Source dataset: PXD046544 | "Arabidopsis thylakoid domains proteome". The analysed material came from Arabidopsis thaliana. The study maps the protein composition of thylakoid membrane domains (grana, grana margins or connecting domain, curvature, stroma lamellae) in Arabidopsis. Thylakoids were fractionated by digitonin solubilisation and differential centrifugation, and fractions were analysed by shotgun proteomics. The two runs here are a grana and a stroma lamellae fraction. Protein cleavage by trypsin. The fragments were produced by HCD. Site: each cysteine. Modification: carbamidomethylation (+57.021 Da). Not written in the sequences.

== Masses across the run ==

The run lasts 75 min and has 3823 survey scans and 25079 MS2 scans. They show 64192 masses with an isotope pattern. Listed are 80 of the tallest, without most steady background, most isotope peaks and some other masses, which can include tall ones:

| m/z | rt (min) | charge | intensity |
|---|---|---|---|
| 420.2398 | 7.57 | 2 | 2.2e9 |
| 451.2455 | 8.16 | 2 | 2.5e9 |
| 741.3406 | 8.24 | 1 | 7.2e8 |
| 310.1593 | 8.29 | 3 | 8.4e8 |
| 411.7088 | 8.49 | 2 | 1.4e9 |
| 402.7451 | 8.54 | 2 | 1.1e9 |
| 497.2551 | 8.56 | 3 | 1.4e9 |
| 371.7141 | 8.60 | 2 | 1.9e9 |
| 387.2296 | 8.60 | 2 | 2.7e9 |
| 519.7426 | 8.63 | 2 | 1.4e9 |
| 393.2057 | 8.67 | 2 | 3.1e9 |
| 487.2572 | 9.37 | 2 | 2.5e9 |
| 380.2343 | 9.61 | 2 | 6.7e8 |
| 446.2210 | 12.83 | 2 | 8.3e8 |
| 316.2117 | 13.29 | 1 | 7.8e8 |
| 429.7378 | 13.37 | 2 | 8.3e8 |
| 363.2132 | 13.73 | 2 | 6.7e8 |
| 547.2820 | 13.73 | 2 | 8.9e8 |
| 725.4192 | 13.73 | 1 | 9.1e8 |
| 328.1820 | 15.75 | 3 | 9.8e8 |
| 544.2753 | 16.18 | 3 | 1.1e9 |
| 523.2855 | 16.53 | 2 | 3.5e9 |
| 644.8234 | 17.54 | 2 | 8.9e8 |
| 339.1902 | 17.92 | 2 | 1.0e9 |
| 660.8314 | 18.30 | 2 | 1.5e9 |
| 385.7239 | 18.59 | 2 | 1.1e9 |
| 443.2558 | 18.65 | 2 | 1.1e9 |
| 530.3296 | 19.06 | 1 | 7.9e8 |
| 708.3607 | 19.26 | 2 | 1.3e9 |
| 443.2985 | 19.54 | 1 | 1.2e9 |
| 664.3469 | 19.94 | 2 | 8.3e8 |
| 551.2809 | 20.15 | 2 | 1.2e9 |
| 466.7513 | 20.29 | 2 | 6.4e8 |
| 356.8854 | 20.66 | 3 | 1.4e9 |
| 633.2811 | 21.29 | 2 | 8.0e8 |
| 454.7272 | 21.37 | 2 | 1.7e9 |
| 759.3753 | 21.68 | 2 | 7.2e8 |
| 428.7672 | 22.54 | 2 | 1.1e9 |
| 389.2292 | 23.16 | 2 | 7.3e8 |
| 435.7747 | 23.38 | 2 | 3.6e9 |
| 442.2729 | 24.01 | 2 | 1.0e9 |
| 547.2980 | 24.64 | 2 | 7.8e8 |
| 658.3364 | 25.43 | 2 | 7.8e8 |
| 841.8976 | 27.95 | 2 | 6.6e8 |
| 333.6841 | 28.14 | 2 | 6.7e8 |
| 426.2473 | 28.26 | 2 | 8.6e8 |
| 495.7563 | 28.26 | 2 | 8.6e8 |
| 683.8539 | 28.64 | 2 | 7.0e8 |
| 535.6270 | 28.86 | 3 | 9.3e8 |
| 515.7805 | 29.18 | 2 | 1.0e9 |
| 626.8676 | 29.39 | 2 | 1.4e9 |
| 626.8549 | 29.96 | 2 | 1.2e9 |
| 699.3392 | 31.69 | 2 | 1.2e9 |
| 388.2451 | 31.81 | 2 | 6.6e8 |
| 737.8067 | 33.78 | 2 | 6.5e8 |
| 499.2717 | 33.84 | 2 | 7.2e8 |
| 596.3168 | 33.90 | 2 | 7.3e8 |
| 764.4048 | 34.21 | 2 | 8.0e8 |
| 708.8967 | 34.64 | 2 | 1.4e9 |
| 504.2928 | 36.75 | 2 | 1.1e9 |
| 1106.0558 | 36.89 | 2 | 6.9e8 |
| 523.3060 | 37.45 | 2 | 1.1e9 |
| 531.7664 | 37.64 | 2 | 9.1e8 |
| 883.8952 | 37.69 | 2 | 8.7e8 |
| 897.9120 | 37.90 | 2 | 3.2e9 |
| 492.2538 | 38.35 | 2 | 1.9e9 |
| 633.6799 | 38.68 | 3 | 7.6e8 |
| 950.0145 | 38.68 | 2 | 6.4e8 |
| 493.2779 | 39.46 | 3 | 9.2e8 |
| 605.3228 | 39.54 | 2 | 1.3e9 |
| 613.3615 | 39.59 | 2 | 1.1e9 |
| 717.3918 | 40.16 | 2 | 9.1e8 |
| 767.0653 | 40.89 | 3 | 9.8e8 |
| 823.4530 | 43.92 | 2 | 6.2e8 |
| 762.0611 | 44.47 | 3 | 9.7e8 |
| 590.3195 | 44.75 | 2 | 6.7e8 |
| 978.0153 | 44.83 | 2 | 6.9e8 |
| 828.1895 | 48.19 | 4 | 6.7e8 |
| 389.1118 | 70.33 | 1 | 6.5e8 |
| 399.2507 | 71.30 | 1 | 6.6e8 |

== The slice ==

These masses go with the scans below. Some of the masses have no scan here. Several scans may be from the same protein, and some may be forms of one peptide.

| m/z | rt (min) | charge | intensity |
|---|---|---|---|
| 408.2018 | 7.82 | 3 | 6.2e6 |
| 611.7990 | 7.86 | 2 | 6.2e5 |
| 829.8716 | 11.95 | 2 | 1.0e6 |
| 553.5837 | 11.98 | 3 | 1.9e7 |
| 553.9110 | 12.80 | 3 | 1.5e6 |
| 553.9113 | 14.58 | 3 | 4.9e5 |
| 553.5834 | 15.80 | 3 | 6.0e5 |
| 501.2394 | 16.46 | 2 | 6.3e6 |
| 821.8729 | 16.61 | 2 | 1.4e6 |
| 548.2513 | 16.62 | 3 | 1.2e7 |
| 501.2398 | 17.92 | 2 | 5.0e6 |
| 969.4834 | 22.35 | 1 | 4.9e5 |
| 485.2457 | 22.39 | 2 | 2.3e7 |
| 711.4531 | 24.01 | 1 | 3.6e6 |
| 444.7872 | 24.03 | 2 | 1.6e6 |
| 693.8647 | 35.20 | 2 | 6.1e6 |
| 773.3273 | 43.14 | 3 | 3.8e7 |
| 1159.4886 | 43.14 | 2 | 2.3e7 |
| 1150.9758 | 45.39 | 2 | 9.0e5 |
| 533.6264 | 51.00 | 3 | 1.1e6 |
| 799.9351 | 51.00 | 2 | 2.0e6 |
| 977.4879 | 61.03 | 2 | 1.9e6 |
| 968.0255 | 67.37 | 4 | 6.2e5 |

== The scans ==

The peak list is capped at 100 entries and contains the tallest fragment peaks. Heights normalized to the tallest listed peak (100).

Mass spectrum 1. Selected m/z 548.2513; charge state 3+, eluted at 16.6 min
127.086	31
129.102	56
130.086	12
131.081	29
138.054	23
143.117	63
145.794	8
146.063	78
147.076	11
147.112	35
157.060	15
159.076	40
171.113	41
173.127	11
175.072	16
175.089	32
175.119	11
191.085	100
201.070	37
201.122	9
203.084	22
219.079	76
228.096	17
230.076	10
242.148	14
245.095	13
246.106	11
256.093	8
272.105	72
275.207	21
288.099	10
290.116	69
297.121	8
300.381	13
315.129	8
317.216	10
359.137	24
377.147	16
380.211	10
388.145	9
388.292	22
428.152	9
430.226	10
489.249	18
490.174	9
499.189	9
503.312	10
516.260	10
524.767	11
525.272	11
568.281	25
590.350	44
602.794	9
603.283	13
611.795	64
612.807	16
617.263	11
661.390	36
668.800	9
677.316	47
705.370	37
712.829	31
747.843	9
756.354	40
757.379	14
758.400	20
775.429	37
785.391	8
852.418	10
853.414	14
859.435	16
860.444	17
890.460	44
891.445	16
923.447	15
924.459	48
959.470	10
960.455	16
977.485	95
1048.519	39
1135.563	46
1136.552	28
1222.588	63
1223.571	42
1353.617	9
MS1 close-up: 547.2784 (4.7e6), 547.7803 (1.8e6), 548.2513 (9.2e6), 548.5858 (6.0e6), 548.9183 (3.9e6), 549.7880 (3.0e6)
Top hit: MSAMSSASDNASDLKK
Confidence: 99%
Other candidates: none close
Peak labels: 129.102 = y1-H2O | 130.086 = y1-NH3 | 131.081 = internal SA-CO | 147.076 = internal SS-CO | 147.112 = y1 | 157.060 = internal SS-H2O | 159.076 = internal SA | 175.072 = internal SS | 175.089 = internal AM-CO | 191.085 = a2 | 201.070 = b2-H2O | 203.084 = internal AM | 219.079 = b2 | 228.096 = internal SSA-H2O | 230.076 = internal DN | 246.106 = internal SSA | 272.105 = b3-H2O | 275.207 = y2 | 290.116 = b3 | 377.147 = internal SAMS | 388.145 = internal ASDN | 388.292 = y3 | 489.249 = y9++ | 490.174 = b5-H2O | 503.312 = y4 | 516.260 = y10-NH3++ | 524.767 = y10++ | 525.272 = y10++ 13C | 568.281 = y11++ | 590.350 = y5 | 602.794 = y12-H2O++ | 603.283 = y12-NH3++ | 611.795 = y12++ | 661.390 = y6 | 668.800 = y13-NH3++ | 677.316 = y13++ | 712.829 = y14++ | 747.843 = y15-NH3++ | 756.354 = y15++ | 758.400 = y7-NH3 | 775.429 = y7 | 890.460 = y8 | 959.470 = y9-H2O | 960.455 = y9-NH3 | 977.485 = y9 | 1048.519 = y10 | 1135.563 = y11 | 1222.588 = y12 | 1353.617 = y13

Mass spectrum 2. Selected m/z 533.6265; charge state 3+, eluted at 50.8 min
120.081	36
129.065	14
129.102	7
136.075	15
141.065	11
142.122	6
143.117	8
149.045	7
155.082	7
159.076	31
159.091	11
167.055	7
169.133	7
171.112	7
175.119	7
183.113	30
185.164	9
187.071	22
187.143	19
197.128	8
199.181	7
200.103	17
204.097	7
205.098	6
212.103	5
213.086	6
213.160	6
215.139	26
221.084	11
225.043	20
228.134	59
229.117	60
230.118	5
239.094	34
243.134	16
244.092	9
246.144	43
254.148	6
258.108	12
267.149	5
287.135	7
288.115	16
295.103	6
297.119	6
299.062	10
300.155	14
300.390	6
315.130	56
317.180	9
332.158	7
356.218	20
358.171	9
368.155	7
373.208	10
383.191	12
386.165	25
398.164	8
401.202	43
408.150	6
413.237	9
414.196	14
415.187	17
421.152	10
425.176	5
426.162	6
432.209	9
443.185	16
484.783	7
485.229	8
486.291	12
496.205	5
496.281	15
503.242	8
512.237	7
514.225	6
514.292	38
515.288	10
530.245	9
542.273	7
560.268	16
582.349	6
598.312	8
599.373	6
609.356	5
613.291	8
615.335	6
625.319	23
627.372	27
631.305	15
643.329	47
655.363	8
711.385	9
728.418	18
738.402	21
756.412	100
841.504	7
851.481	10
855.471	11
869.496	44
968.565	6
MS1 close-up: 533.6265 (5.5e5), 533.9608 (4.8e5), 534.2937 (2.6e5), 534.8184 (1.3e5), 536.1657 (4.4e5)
Top hit: ITGEILEIVAGAN[+0.9840]AQV
Confidence: 98%
Other candidates: none close
Peak labels: 187.143 = a2 | 197.128 = b2-H2O | 200.103 = internal AGA | 215.139 = b2 | 228.134 = y2-H2O | 229.117 = y2-NH3 | 244.092 = internal GAN[+0.9840] | 246.144 = y2 | 254.148 = b3-H2O | 258.108 = internal AN[+0.9840]A | 300.155 = y3-NH3 | 315.130 = internal N[+0.9840]AQ | 317.180 = y3 | 356.218 = internal EIL | 373.208 = a4 | 383.191 = b4-H2O | 386.165 = internal AN[+0.9840]AQ | 401.202 = b4 | 413.237 = internal GEIL | 414.196 = y4-H2O | 432.209 = y4 | 496.281 = b5-H2O | 503.242 = y5 | 560.268 = y6 | 599.373 = a6 | 609.356 = b6-H2O | 627.372 = b6 | 631.305 = y7 | 728.418 = a7 | 738.402 = b7-H2O | 756.412 = b7 | 841.504 = a8 | 851.481 = b8-H2O | 869.496 = b8 | 968.565 = b9

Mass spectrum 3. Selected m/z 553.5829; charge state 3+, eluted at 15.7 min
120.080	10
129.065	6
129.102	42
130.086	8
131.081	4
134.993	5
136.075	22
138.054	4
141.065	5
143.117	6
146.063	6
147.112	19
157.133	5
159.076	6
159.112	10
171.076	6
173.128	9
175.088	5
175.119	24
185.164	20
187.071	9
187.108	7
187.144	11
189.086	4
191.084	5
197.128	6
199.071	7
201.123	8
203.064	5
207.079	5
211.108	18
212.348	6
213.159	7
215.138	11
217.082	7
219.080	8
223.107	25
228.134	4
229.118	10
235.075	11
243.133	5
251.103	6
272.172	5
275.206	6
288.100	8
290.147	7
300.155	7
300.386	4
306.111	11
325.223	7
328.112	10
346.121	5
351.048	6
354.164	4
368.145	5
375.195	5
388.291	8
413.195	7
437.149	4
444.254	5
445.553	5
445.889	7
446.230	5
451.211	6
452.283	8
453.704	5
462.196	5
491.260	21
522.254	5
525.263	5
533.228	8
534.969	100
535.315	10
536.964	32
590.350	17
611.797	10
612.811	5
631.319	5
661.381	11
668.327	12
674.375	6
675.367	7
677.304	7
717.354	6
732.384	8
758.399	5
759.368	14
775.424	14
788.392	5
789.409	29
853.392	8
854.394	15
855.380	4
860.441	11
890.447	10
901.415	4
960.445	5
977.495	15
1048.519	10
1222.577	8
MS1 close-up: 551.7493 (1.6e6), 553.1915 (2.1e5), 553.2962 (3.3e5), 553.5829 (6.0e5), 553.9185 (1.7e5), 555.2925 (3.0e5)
Compared with scan 1, the neutral mass is about 15.99 Da heavier. Recurring here: that scan's y6, y7, y8, y9, y10, y12, y12++ and y13++. Moved by the same mass: scan 1's b2 to 235.075, b3 to 306.111.
Top hit: M[+15.9949]SAMSSASDNASDLKK
Confidence: 98%
Other candidates: none close
Peak labels: 129.102 = y1-H2O | 130.086 = y1-NH3 | 147.112 = y1 | 171.076 = b2-CH4SO | 207.079 = a2 | 235.075 = b2 | 275.206 = y2 | 288.100 = b3-H2O | 306.111 = b3 | 388.291 = y3 | 437.149 = b4 | 590.350 = y5 | 611.797 = y12++ | 661.381 = y6 | 677.304 = y13++ | 758.399 = y7-NH3 | 775.424 = y7 | 890.447 = y8 | 960.445 = y9-NH3 | 977.495 = y9 | 1048.519 = y10 | 1222.577 = y12

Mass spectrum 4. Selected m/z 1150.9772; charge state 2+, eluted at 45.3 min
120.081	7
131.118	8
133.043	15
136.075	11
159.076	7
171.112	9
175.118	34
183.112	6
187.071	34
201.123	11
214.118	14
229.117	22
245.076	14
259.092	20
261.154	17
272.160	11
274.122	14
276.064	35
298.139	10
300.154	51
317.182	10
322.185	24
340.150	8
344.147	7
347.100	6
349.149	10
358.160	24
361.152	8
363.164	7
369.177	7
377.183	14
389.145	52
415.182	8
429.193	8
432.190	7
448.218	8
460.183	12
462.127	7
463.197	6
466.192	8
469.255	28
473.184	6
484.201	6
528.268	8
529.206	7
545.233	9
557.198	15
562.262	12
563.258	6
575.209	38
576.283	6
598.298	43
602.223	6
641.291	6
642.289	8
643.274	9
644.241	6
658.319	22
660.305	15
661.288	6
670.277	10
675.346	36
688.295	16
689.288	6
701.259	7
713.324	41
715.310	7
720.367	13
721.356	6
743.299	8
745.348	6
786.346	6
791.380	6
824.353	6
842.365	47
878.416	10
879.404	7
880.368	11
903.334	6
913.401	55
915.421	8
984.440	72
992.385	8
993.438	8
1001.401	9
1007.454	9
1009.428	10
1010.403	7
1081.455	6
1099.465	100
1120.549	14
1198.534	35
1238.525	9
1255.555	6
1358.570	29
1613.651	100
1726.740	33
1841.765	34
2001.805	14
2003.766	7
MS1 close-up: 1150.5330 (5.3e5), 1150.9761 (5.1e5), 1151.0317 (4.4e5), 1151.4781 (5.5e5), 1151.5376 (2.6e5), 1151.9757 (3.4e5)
Top hit: GEICDIN[-17.0265]GTCVDAAEDEFFR
Confidence: 70%
Other candidates: other, 30%
Peak labels: 120.081 = imm. F | 133.043 = imm. C(cam) | 159.076 = a2 | 175.118 = y1 | 187.071 = b2 | 201.123 = internal DI-CO | 229.117 = internal DI | 245.076 = internal ED | 272.160 = a3 | 274.122 = internal IC | 276.064 = internal CD | 300.154 = b3 | 322.185 = y2 | 361.152 = internal TCV | 369.177 = internal IN[-17.0265]GT | 389.145 = internal ICD | 432.190 = a4 | 460.183 = b4 | 469.255 = y3 | 557.198 = b5-H2O | 575.209 = b5 | 598.298 = y4 | 660.305 = a6 | 688.295 = b6 | 713.324 = y5 | 824.353 = y6-H2O | 842.365 = y6 | 913.401 = y7 | 984.440 = y8 | 992.385 = y17-H2O++ | 1001.401 = y17++ | 1081.455 = y9-H2O | 1099.465 = y9 | 1198.534 = y10 | 1358.570 = y11 | 1613.651 = y14 | 1726.740 = y15 | 1841.765 = y16 | 2001.805 = y17

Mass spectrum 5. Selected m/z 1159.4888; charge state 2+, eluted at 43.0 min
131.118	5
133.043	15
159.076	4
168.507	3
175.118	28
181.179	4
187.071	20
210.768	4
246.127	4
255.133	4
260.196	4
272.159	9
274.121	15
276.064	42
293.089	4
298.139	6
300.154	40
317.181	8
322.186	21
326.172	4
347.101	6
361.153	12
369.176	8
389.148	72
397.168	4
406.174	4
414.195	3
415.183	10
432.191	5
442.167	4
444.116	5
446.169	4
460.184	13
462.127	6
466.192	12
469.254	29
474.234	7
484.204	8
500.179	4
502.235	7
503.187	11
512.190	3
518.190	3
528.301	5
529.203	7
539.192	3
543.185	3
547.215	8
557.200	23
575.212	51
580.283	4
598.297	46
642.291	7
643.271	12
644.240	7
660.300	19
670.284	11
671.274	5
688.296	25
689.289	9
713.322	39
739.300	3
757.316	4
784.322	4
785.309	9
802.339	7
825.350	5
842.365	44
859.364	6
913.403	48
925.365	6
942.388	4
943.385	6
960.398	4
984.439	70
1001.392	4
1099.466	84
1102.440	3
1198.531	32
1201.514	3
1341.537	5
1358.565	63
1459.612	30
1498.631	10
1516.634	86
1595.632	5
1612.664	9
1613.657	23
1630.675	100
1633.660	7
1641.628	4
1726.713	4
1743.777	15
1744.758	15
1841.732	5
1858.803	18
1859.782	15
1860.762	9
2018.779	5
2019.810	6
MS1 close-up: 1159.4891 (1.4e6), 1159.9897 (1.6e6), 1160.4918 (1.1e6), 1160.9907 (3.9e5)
Top hit: GEICDINGTCVDAAEDEFFR
Confidence: 99%
Other candidates: none close
Peak labels: 133.043 = imm. C(cam) | 159.076 = a2 | 175.118 = y1 | 187.071 = b2 | 246.127 = internal IC-CO | 272.159 = a3 | 274.121 = internal IC | 276.064 = internal CD | 300.154 = b3 | 322.186 = y2 | 361.153 = internal TCV | 389.148 = internal ICD | 432.191 = a4 | 446.169 = internal CVDA | 460.184 = b4 | 469.254 = y3 | 502.235 = internal ICDI | 503.187 = internal CDIN | 518.190 = internal EICD | 547.215 = a5 | 557.200 = b5-H2O | 575.212 = b5 | 580.283 = y4-H2O | 598.297 = y4 | 660.300 = a6 | 670.284 = b6-H2O | 671.274 = y11-NH3++ | 688.296 = b6 | 713.322 = y5 | 784.322 = b7-H2O | 785.309 = b7-NH3 | 802.339 = b7 | 842.365 = y6 | 859.364 = b8 | 913.403 = y7 | 942.388 = b9-H2O | 943.385 = b9-NH3 | 960.398 = b9 | 984.439 = y8 | 1001.392 = y17-NH3++ | 1099.466 = y9 | 1198.531 = y10 | 1341.537 = y11-NH3 | 1358.565 = y11 | 1459.612 = y12 | 1498.631 = y13-H2O | 1516.634 = y13 | 1612.664 = y14-H2O | 1613.657 = y14-NH3 | 1630.675 = y14

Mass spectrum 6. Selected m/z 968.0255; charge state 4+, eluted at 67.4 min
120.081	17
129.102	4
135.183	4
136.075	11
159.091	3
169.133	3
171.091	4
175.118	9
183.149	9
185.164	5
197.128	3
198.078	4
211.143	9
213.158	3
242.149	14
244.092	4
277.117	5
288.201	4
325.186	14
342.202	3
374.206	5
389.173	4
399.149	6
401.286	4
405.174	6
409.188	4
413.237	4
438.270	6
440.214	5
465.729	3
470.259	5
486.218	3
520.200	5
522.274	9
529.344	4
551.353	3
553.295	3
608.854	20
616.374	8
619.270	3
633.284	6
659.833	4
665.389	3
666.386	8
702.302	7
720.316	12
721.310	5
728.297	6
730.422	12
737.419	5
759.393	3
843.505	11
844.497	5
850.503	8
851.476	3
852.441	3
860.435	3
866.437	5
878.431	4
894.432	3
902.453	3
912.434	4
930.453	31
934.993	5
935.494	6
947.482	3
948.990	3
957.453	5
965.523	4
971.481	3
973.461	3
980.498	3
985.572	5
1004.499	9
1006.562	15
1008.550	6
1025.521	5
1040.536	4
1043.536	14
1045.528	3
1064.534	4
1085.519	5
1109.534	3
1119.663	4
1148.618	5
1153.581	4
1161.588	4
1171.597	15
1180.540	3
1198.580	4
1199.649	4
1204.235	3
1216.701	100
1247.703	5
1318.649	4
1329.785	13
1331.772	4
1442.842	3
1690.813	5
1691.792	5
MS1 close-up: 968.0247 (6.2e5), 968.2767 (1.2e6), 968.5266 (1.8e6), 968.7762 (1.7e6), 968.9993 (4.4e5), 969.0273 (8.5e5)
Top hit: TPTADFSPILQFEQDPVQILDALLPLYLNSQILR
Confidence: 98%
Other candidates: none close
Peak labels: 120.081 = imm. F | 136.075 = imm. Y | 169.133 = internal PV-CO | 175.118 = y1 | 183.149 = internal PI-CO | 197.128 = internal PV | 211.143 = internal PI | 242.149 = internal LQ | 244.092 = internal QD | 277.117 = internal FE | 288.201 = y2 | 325.186 = internal PVQ | 342.202 = internal ILD | 374.206 = internal PLY | 401.286 = y3 | 405.174 = internal QFE | 413.237 = internal ILDA | 438.270 = internal PVQI | 440.214 = internal QDPV | 470.259 = internal QILD | 486.218 = b5 | 520.200 = internal FEQD | 529.344 = y4 | 551.353 = internal PVQIL | 608.854 = y10++ | 616.374 = y5 | 619.270 = internal PTADFS | 633.284 = b6 | 665.389 = y11++ | 702.302 = b7-H2O | 720.316 = b7 | 730.422 = y6 | 843.505 = y7 | 902.453 = a9 | 912.434 = b9-H2O | 930.453 = b9 | 1006.562 = y8 | 1025.521 = b10-H2O | 1043.536 = b10 | 1119.663 = y9 | 1153.581 = b11-H2O | 1171.597 = b11 | 1216.701 = y10 | 1318.649 = b12 | 1329.785 = y11 | 1690.813 = b15

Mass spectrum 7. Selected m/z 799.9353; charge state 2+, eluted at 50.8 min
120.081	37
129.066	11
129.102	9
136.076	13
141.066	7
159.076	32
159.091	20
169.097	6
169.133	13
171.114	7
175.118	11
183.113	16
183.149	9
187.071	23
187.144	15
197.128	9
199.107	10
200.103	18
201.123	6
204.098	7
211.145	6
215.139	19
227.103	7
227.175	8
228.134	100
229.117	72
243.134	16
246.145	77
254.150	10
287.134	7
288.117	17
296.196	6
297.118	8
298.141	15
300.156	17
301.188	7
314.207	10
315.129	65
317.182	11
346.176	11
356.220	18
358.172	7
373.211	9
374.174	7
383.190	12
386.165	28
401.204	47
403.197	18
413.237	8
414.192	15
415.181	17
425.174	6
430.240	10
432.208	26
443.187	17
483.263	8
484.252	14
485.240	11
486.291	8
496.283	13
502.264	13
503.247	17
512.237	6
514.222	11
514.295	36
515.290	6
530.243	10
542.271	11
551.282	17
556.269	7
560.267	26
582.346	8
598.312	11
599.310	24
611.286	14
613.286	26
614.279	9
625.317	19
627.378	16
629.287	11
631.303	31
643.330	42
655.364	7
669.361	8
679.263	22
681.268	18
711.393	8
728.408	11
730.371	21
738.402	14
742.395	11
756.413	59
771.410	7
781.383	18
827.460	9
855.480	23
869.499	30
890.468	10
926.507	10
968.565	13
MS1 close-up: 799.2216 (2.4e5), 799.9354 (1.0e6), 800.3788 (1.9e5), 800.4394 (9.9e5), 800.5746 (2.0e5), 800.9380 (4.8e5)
The same neutral mass as scan 2, at another charge and at about the same time. Shared peaks include scan 2's b8, b9, y2, y3, y4, y5, y6 and y7.
Top hit: ITGEILEIVAGAN[+0.9840]AQV
Confidence: 98%
Other candidates: none close
Peak labels: 187.144 = a2 | 197.128 = b2-H2O | 200.103 = internal AGA | 215.139 = b2 | 228.134 = y2-H2O | 229.117 = y2-NH3 | 246.145 = y2 | 254.150 = b3-H2O | 288.117 = internal TGE | 300.156 = y3-NH3 | 315.129 = internal N[+0.9840]AQ | 317.182 = y3 | 356.220 = internal EIL | 373.211 = a4 | 383.190 = b4-H2O | 386.165 = internal AN[+0.9840]AQ | 401.204 = b4 | 413.237 = internal GEIL | 415.181 = y4-NH3 | 432.208 = y4 | 503.247 = y5 | 560.267 = y6 | 614.279 = y7-NH3 | 631.303 = y7 | 730.371 = y8 | 738.402 = b7-H2O | 756.413 = b7 | 869.499 = b8 | 968.565 = b9

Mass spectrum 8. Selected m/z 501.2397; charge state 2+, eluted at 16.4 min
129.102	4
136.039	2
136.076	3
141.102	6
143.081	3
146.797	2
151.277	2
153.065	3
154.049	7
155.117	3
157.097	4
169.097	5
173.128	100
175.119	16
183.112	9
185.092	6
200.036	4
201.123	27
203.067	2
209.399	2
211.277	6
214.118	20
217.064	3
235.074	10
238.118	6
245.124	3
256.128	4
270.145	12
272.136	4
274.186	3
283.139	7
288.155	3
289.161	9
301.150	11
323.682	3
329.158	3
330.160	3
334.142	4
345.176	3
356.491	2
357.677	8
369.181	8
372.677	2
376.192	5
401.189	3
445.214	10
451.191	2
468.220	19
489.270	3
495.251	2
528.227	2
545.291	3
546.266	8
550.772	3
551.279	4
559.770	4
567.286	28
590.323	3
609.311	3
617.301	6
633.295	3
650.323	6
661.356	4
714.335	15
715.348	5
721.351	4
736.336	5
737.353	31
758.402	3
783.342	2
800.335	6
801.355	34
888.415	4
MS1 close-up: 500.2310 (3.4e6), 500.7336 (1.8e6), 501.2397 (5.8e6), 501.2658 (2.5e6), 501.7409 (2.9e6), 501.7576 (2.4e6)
Top hit: SLSM[+31.9898]VYNR
Confidence: 90%
Other candidates: none close
Peak labels: 136.076 = imm. Y | 173.128 = a2 | 175.119 = y1 | 183.112 = b2-H2O | 201.123 = b2 | 270.145 = b3-H2O | 272.136 = y2-NH3 | 288.155 = b3 | 289.161 = y2 | 451.191 = b4 | 714.335 = y5 | 783.342 = y6-H2O | 801.355 = y6

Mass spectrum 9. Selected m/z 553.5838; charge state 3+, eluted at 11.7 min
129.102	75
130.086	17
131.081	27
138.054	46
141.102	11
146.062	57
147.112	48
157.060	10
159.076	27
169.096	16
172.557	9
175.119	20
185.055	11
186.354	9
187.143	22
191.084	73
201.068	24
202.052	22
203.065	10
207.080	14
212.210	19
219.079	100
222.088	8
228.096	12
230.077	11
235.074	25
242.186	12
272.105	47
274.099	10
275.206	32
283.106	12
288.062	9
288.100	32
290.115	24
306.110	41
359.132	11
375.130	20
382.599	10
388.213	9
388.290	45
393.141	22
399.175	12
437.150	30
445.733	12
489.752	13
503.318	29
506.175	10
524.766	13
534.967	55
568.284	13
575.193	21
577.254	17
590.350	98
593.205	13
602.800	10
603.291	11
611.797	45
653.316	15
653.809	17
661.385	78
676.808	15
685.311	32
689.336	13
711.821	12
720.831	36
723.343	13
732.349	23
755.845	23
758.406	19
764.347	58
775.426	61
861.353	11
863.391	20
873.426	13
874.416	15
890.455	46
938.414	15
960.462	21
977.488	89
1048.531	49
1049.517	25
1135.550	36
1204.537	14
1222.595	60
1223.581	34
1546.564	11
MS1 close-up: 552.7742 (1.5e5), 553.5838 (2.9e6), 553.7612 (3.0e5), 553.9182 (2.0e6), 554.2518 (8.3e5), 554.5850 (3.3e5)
Same precursor as scan 3, but 4 min earlier. A modification may sit on another residue here, which would move the fragments between the two sites. Recurring here: that scan's y5, y6, y7, y8, y9, y10, y12 and y12++.
Top hit: MSAM[+15.9949]SSASDNASDLKK
Confidence: 99%
Other candidates: none close
Peak labels: 129.102 = y1-H2O | 130.086 = y1-NH3 | 131.081 = internal SA-CO | 147.112 = y1 | 159.076 = internal SA | 185.055 = internal SD-H2O | 191.084 = a2 | 201.068 = b2-H2O | 203.065 = internal SD | 207.080 = internal M[+15.9949]S-CO | 219.079 = b2 | 230.077 = internal DN | 235.074 = internal M[+15.9949]S | 242.186 = internal LK | 272.105 = b3-H2O | 275.206 = y2 | 288.100 = internal SAM[+15.9949]-H2O | 290.115 = b3 | 306.110 = internal SAM[+15.9949] | 388.213 = y7++ | 388.290 = y3 | 393.141 = internal SAM[+15.9949]S | 437.150 = b4 | 445.733 = y8++ | 503.318 = y4 | 506.175 = b5-H2O | 524.766 = y10++ | 568.284 = y11++ | 590.350 = y5 | 593.205 = b6-H2O | 602.800 = y12-H2O++ | 603.291 = y12-NH3++ | 611.797 = y12++ | 653.316 = y13-CH4SO++ | 661.385 = y6 | 676.808 = y13-NH3++ | 685.311 = y13++ | 711.821 = y14-H2O++ | 720.831 = y14++ | 732.349 = y15-CH4SO++ | 755.845 = y15-NH3++ | 758.406 = y7-NH3 | 764.347 = y15++ | 775.426 = y7 | 873.426 = y8-NH3 | 890.455 = y8 | 960.462 = y9-NH3 | 977.488 = y9 | 1048.531 = y10 | 1135.550 = y11 | 1222.595 = y12

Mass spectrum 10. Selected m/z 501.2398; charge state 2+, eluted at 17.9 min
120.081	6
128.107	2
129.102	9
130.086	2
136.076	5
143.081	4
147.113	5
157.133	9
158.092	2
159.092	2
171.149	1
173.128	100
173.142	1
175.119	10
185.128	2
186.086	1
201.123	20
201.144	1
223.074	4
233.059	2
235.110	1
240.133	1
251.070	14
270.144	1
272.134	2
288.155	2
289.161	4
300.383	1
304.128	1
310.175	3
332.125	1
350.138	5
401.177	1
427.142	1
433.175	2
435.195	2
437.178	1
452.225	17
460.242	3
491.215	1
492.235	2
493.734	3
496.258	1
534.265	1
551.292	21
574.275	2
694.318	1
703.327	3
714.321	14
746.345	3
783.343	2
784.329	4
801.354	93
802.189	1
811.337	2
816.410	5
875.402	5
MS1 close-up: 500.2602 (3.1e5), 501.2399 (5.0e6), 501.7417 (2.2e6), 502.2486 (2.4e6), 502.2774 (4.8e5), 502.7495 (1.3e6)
Same precursor as scan 8. Recurring here: scan 8's b2, b3, y1, y2, y5 and y6.
Top hit: SLSM[+31.9898]VYNR
Confidence: 90%
Other candidates: none close
Peak labels: 136.076 = imm. Y | 158.092 = y1-NH3 | 173.128 = a2 | 175.119 = y1 | 201.123 = b2 | 223.074 = internal SM[+31.9898]-CO | 233.059 = internal SM[+31.9898]-H2O | 251.070 = internal SM[+31.9898] | 270.144 = b3-H2O | 272.134 = y2-NH3 | 288.155 = b3 | 289.161 = y2 | 332.125 = internal SM[+31.9898]V-H2O | 350.138 = internal SM[+31.9898]V | 401.177 = y6++ | 433.175 = b4-H2O | 435.195 = y3-NH3 | 452.225 = y3 | 492.235 = precursor-H2O++ | 534.265 = y4-NH3 | 551.292 = y4 | 714.321 = y5 | 783.343 = y6-H2O | 784.329 = y6-NH3 | 801.354 = y6

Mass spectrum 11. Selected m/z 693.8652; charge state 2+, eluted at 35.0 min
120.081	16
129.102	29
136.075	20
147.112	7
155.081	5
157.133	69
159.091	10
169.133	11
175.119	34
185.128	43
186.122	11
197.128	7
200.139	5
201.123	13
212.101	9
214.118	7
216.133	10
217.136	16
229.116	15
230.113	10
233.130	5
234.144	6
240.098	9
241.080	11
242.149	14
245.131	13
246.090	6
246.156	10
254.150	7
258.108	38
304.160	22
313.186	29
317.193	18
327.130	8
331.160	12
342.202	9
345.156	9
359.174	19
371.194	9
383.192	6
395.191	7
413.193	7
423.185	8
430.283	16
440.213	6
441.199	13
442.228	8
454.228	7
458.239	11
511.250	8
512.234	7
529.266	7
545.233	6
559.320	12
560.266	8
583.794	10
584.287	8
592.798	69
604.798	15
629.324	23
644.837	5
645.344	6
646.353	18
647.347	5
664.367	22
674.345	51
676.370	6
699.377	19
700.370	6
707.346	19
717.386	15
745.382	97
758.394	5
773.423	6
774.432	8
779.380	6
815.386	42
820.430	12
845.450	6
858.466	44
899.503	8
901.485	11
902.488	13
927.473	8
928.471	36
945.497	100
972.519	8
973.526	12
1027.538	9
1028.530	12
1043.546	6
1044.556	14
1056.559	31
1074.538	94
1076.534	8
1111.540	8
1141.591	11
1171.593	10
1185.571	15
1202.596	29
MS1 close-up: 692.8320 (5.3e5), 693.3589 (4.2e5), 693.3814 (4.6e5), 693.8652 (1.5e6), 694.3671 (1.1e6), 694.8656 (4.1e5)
Top hit: ALQESLAS[+27.9949]ELAAR
Confidence: 85%
Other candidates: other, 15%
Peak labels: 157.133 = a2 | 175.119 = y1 | 185.128 = b2 | 201.123 = internal SL | 230.113 = internal QE-CO | 240.098 = internal QE-H2O | 242.149 = internal LQ | 246.156 = y2 | 258.108 = internal QE | 313.186 = b3 | 317.193 = y3 | 371.194 = internal LQE | 442.228 = b4 | 511.250 = b5-H2O | 512.234 = b5-NH3 | 529.266 = b5 | 559.320 = y5 | 592.798 = y11-H2O++ | 674.345 = y6 | 745.382 = y7 | 858.466 = y8 | 928.471 = y9-NH3 | 945.497 = y9 | 1074.538 = y10 | 1185.571 = y11-NH3 | 1202.596 = y11

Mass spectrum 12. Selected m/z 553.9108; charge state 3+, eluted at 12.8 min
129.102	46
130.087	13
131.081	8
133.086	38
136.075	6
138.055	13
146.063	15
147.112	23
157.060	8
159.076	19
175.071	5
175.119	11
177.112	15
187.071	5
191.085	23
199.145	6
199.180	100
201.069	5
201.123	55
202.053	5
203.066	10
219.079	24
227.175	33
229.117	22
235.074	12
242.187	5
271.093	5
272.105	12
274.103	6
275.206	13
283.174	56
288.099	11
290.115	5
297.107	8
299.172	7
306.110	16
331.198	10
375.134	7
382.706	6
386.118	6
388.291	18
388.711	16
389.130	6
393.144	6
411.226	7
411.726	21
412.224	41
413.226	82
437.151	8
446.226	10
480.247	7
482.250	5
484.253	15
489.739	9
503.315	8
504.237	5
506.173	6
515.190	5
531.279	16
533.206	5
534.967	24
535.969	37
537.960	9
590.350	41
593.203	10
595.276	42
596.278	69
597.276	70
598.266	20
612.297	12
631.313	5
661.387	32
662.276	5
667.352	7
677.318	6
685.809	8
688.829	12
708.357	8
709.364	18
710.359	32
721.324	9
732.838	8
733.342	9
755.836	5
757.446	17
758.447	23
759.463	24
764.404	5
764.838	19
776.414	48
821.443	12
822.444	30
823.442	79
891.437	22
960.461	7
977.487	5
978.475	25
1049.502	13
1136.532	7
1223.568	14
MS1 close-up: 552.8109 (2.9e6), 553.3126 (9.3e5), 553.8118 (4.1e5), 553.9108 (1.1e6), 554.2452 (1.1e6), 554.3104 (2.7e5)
Against scan 9, the neutral mass is about 0.98 Da heavier. The peaks in common include scan 9's b3, b4, y1, y2, y3, y4, y5 and y6. Moved by the same mass, divided by the ion's charge: that scan's y7 to 776.414, y7++ to 388.711, y8 to 891.437, y8++ to 446.226, y9 to 978.475.
Top hit: MSAM[+15.9949]SSASDN[+0.9840]ASDLKK
Confidence: 99%
Other candidates: none close
Peak labels: 129.102 = y1-H2O | 130.087 = y1-NH3 | 147.112 = y1 | 191.085 = a2 | 201.069 = b2-H2O | 219.079 = b2 | 272.105 = b3-H2O | 274.103 = internal ASD | 275.206 = y2 | 288.099 = internal SAM[+15.9949]-H2O | 290.115 = b3 | 306.110 = internal SAM[+15.9949] | 331.198 = y6++ | 388.291 = y3 | 388.711 = y7++ | 389.130 = internal ASDN[+0.9840] | 393.144 = internal SAM[+15.9949]S | 437.151 = b4 | 446.226 = y8++ | 489.739 = y9++ | 503.315 = y4 | 506.173 = b5-H2O | 590.350 = y5 | 593.203 = b6-H2O | 612.297 = y12++ | 661.387 = y6 | 685.809 = y13++ | 721.324 = y14++ | 732.838 = y15-CH4SO++ | 733.342 = y15-CH4SO++ 13C | 755.836 = y15-H2O++ | 764.838 = y15++ | 776.414 = y7 | 891.437 = y8 | 960.461 = y9-H2O | 978.475 = y9 | 1049.502 = y10 | 1136.532 = y11 | 1223.568 = y12

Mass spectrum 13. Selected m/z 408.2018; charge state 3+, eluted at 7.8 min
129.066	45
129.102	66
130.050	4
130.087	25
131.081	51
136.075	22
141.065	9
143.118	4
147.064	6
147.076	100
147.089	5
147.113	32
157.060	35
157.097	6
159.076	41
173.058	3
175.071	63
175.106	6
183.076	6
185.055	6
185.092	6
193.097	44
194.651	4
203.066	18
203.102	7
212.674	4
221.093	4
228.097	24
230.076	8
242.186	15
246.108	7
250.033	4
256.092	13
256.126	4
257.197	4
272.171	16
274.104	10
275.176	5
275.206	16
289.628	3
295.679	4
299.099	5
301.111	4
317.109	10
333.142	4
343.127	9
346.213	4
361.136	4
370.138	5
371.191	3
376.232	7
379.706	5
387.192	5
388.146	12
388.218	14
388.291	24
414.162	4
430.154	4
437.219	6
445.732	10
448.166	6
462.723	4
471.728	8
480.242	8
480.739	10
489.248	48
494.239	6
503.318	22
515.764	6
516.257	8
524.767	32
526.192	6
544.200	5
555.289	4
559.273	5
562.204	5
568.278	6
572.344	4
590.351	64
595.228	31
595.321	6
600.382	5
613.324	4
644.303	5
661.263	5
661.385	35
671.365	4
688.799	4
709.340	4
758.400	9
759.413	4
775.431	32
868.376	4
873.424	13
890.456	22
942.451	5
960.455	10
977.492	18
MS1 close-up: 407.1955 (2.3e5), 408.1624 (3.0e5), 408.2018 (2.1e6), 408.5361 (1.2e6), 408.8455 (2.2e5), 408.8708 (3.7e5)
Against scan 1, the neutral mass is about 420.15 Da lighter. Shared peaks include scan 1's y5, y6, y7, y8, y9, y9++, y10++ and y11++.
Top hit: SSASDNASDLKK
Confidence: 99%
Other candidates: none close
Peak labels: 129.102 = y1-H2O | 130.087 = y1-NH3 | 131.081 = internal SA-CO | 141.065 = internal SA-H2O | 147.076 = a2 | 147.113 = y1 | 157.060 = b2-H2O | 159.076 = internal SA | 175.071 = b2 | 185.055 = internal SD-H2O | 194.651 = y3++ | 203.066 = internal SD | 228.097 = b3-H2O | 230.076 = internal DN | 242.186 = internal LK | 246.108 = b3 | 256.092 = internal ASD-H2O | 257.197 = y2-H2O | 274.104 = internal ASD | 275.206 = y2 | 295.679 = y5++ | 299.099 = internal SDN-H2O | 301.111 = internal DNA | 317.109 = internal SDN | 333.142 = b4 | 361.136 = internal SASD | 379.706 = y7-NH3++ | 388.146 = internal ASDN | 388.218 = y7++ | 388.291 = y3 | 430.154 = b5-H2O | 437.219 = y8-NH3++ | 445.732 = y8++ | 448.166 = b5 | 480.242 = y9-H2O++ | 480.739 = y9-NH3++ | 489.248 = y9++ | 503.318 = y4 | 515.764 = y10-H2O++ | 516.257 = y10-NH3++ | 524.767 = y10++ | 544.200 = b6-H2O | 559.273 = y11-H2O++ | 562.204 = b6 | 568.278 = y11++ | 572.344 = y5-H2O | 590.351 = y5 | 661.385 = y6 | 758.400 = y7-NH3 | 775.431 = y7 | 873.424 = y8-NH3 | 890.456 = y8 | 960.455 = y9-NH3 | 977.492 = y9

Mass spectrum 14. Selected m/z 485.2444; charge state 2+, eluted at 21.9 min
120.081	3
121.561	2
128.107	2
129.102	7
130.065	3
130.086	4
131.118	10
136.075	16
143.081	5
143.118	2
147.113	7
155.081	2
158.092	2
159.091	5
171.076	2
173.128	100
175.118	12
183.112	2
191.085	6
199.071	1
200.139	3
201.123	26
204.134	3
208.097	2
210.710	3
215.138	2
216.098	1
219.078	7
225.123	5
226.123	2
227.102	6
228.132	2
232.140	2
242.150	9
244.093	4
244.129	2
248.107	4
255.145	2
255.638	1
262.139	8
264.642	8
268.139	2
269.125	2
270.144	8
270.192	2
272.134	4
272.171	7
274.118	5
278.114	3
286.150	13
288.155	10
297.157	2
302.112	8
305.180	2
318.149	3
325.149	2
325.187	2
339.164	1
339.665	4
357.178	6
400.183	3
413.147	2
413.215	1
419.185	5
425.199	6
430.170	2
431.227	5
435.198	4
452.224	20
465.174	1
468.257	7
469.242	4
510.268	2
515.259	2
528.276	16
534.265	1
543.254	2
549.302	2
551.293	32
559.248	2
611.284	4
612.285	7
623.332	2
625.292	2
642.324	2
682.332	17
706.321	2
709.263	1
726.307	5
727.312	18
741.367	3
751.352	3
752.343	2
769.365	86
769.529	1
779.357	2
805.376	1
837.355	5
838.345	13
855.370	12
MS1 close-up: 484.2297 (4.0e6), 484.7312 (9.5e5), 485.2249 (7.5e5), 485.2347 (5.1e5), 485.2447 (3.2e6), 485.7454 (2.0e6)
Compared with scan 8, this peptide measures about 31.99 Da lighter. Shared peaks include that scan's b2, b3 and y1. Shifted by that mass: that scan's y5 to 682.332, y6 to 769.365.
Top hit: SLSMVYNR
Confidence: 98%
Other candidates: none close
Peak labels: 136.075 = imm. Y | 158.092 = y1-NH3 | 173.128 = a2 | 175.118 = y1 | 183.112 = b2-H2O | 191.085 = internal SM-CO | 201.123 = b2 | 219.078 = internal SM | 270.144 = b3-H2O | 272.134 = y2-NH3 | 278.114 = internal YN | 288.155 = b3 | 318.149 = internal SMV | 435.198 = y3-NH3 | 452.224 = y3 | 534.265 = y4-NH3 | 551.293 = y4 | 682.332 = y5 | 751.352 = y6-H2O | 752.343 = y6-NH3 | 769.365 = y6
Further peaks fit a co-eluting peptide: IQDWYDK, charge 2, m/z 484.23; its peaks: 147.113 = y1 | 242.150 = b2 | 262.139 = y2 | 357.178 = b3 | 425.199 = y3 | 543.254 = b4 | 611.284 = y4 | 706.321 = b5 | 726.307 = y5

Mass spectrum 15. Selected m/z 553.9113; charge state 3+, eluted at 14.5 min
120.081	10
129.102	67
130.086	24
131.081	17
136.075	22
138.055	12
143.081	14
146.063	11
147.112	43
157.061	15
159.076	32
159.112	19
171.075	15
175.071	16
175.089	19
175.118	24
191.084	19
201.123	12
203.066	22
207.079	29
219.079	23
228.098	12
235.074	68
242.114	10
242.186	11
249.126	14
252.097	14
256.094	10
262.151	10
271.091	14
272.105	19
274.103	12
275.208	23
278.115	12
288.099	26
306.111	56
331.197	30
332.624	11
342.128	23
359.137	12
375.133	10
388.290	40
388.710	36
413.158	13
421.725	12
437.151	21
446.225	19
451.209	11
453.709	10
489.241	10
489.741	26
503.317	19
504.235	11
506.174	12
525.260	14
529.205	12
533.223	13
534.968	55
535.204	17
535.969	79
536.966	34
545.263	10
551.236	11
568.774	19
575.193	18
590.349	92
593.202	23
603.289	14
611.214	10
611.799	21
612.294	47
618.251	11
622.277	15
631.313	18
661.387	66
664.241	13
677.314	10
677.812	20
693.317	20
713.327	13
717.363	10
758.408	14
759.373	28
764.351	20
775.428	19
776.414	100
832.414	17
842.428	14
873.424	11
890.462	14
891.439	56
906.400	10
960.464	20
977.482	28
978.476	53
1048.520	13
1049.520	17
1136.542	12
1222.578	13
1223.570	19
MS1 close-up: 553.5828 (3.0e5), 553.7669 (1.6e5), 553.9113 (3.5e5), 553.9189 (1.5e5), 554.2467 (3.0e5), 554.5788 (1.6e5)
Same precursor as scan 12, but 2 min later. A modification may sit on another residue here, which would move the fragments between the two sites. Recurring here: scan 12's y7++, y8, y8++, y9, y9++, y11, y12 and y12++.
Top hit: M[+15.9949]SAMSSASDN[+0.9840]ASDLKK
Confidence: 99%
Other candidates: none close
Peak labels: 129.102 = y1-H2O | 130.086 = y1-NH3 | 131.081 = internal SA-CO | 147.112 = y1 | 157.061 = internal SS-H2O | 159.076 = internal SA | 171.075 = b2-CH4SO | 175.071 = internal SS | 191.084 = internal MS-CO | 203.066 = internal SD | 207.079 = a2 | 219.079 = internal MS | 235.074 = b2 | 242.114 = b3-CH4SO | 242.186 = internal LK | 256.094 = internal ASD-H2O | 274.103 = internal ASD | 275.208 = y2 | 278.115 = a3 | 288.099 = b3-H2O | 306.111 = b3 | 331.197 = y6++ | 388.290 = y3 | 388.710 = y7++ | 437.151 = b4 | 446.225 = y8++ | 489.741 = y9++ | 503.317 = y4 | 506.174 = b5-H2O | 525.260 = y10++ | 568.774 = y11++ | 590.349 = y5 | 593.202 = b6-H2O | 603.289 = y12-H2O++ | 611.214 = b6 | 612.294 = y12++ | 618.251 = b7-CH4SO | 661.387 = y6 | 664.241 = b7-H2O | 677.812 = y13++ | 713.327 = y14++ | 758.408 = y7-H2O | 776.414 = y7 | 873.424 = y8-H2O | 891.439 = y8 | 960.464 = y9-H2O | 978.476 = y9 | 1136.542 = y11 | 1223.570 = y12

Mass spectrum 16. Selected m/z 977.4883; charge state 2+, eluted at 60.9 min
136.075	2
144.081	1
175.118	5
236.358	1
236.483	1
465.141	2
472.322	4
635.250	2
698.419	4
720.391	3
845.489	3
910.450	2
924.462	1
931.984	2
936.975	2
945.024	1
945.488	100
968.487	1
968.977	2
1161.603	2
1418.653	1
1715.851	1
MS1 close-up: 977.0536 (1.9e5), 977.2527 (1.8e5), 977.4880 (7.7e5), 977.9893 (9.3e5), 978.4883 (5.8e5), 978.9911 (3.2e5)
Top hit: WAM[+15.9949]LGAFGCVFPELLAR
Confidence: 30%
Other candidates: W[+15.9949]AMLGAFGCVFPELLAR, 10%; other, 60%
The doubt is over which residue is modified.
Peak labels under the best match: 175.118 = y1 | 472.322 = y4 | 698.419 = y6 | 845.489 = y7 | 945.488 = precursor-CH4SO++ | 968.487 = precursor-H2O++ | 968.977 = precursor-NH3++ | 1161.603 = y10 | 1418.653 = b13-CH4SO | 1715.851 = b16-CH4SO

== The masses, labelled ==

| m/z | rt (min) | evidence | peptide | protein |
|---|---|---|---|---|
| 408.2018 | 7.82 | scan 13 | SSASDNASDLKK | ATPC1 |
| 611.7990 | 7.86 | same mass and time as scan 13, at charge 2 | SSASDNASDLKK | ATPC1 |
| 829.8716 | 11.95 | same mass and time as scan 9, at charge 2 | MSAM[+15.9949]SSASDNASDLKK | ATPC1 |
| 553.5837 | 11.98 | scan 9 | MSAM[+15.9949]SSASDNASDLKK | ATPC1 |
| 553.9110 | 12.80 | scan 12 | MSAM[+15.9949]SSASDN[+0.9840]ASDLKK | ATPC1 |
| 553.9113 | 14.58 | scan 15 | M[+15.9949]SAMSSASDN[+0.9840]ASDLKK | ATPC1 |
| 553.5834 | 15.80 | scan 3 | M[+15.9949]SAMSSASDNASDLKK | ATPC1 |
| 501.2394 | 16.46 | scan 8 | SLSM[+31.9898]VYNR | ATPC1 |
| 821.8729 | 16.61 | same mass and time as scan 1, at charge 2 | MSAMSSASDNASDLKK | ATPC1 |
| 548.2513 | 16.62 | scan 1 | MSAMSSASDNASDLKK | ATPC1 |
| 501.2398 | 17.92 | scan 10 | SLSM[+31.9898]VYNR | ATPC1 |
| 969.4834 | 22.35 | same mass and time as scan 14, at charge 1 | SLSMVYNR | ATPC1 |
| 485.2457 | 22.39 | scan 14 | SLSMVYNR | ATPC1 |
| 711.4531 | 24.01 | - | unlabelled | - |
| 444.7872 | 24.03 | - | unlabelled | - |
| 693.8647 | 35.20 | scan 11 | ALQESLAS[+27.9949]ELAAR | ATPC1 |
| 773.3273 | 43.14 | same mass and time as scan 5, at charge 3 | GEICDINGTCVDAAEDEFFR | ATPC1 |
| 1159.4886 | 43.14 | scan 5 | GEICDINGTCVDAAEDEFFR | ATPC1 |
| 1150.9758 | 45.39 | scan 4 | GEICDIN[-17.0265]GTCVDAAEDEFFR (uncertain) | ATPC1, if the peptide is right |
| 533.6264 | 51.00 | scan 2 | ITGEILEIVAGAN[+0.9840]AQV | ATPC1 |
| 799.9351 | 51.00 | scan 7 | ITGEILEIVAGAN[+0.9840]AQV | ATPC1 |
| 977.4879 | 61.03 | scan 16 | WAM[+15.9949]LGAFGCVFPELLAR (only a guess) | - |
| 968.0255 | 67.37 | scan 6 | TPTADFSPILQFEQDPVQILDALLPLYLNSQILR | ATPC1 |

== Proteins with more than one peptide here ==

- Scans 1, 2, 3, 5, 6, 7, 8, 9, 10, 11, 12, 13, 14 and 15: 7 peptides of ATP synthase gamma chain 1, chloroplastic (ATPC1, Q01908). These scans cover residues 246-265, 282-352 and 358-373 of its 373 residues. Scan 4 may belong here too.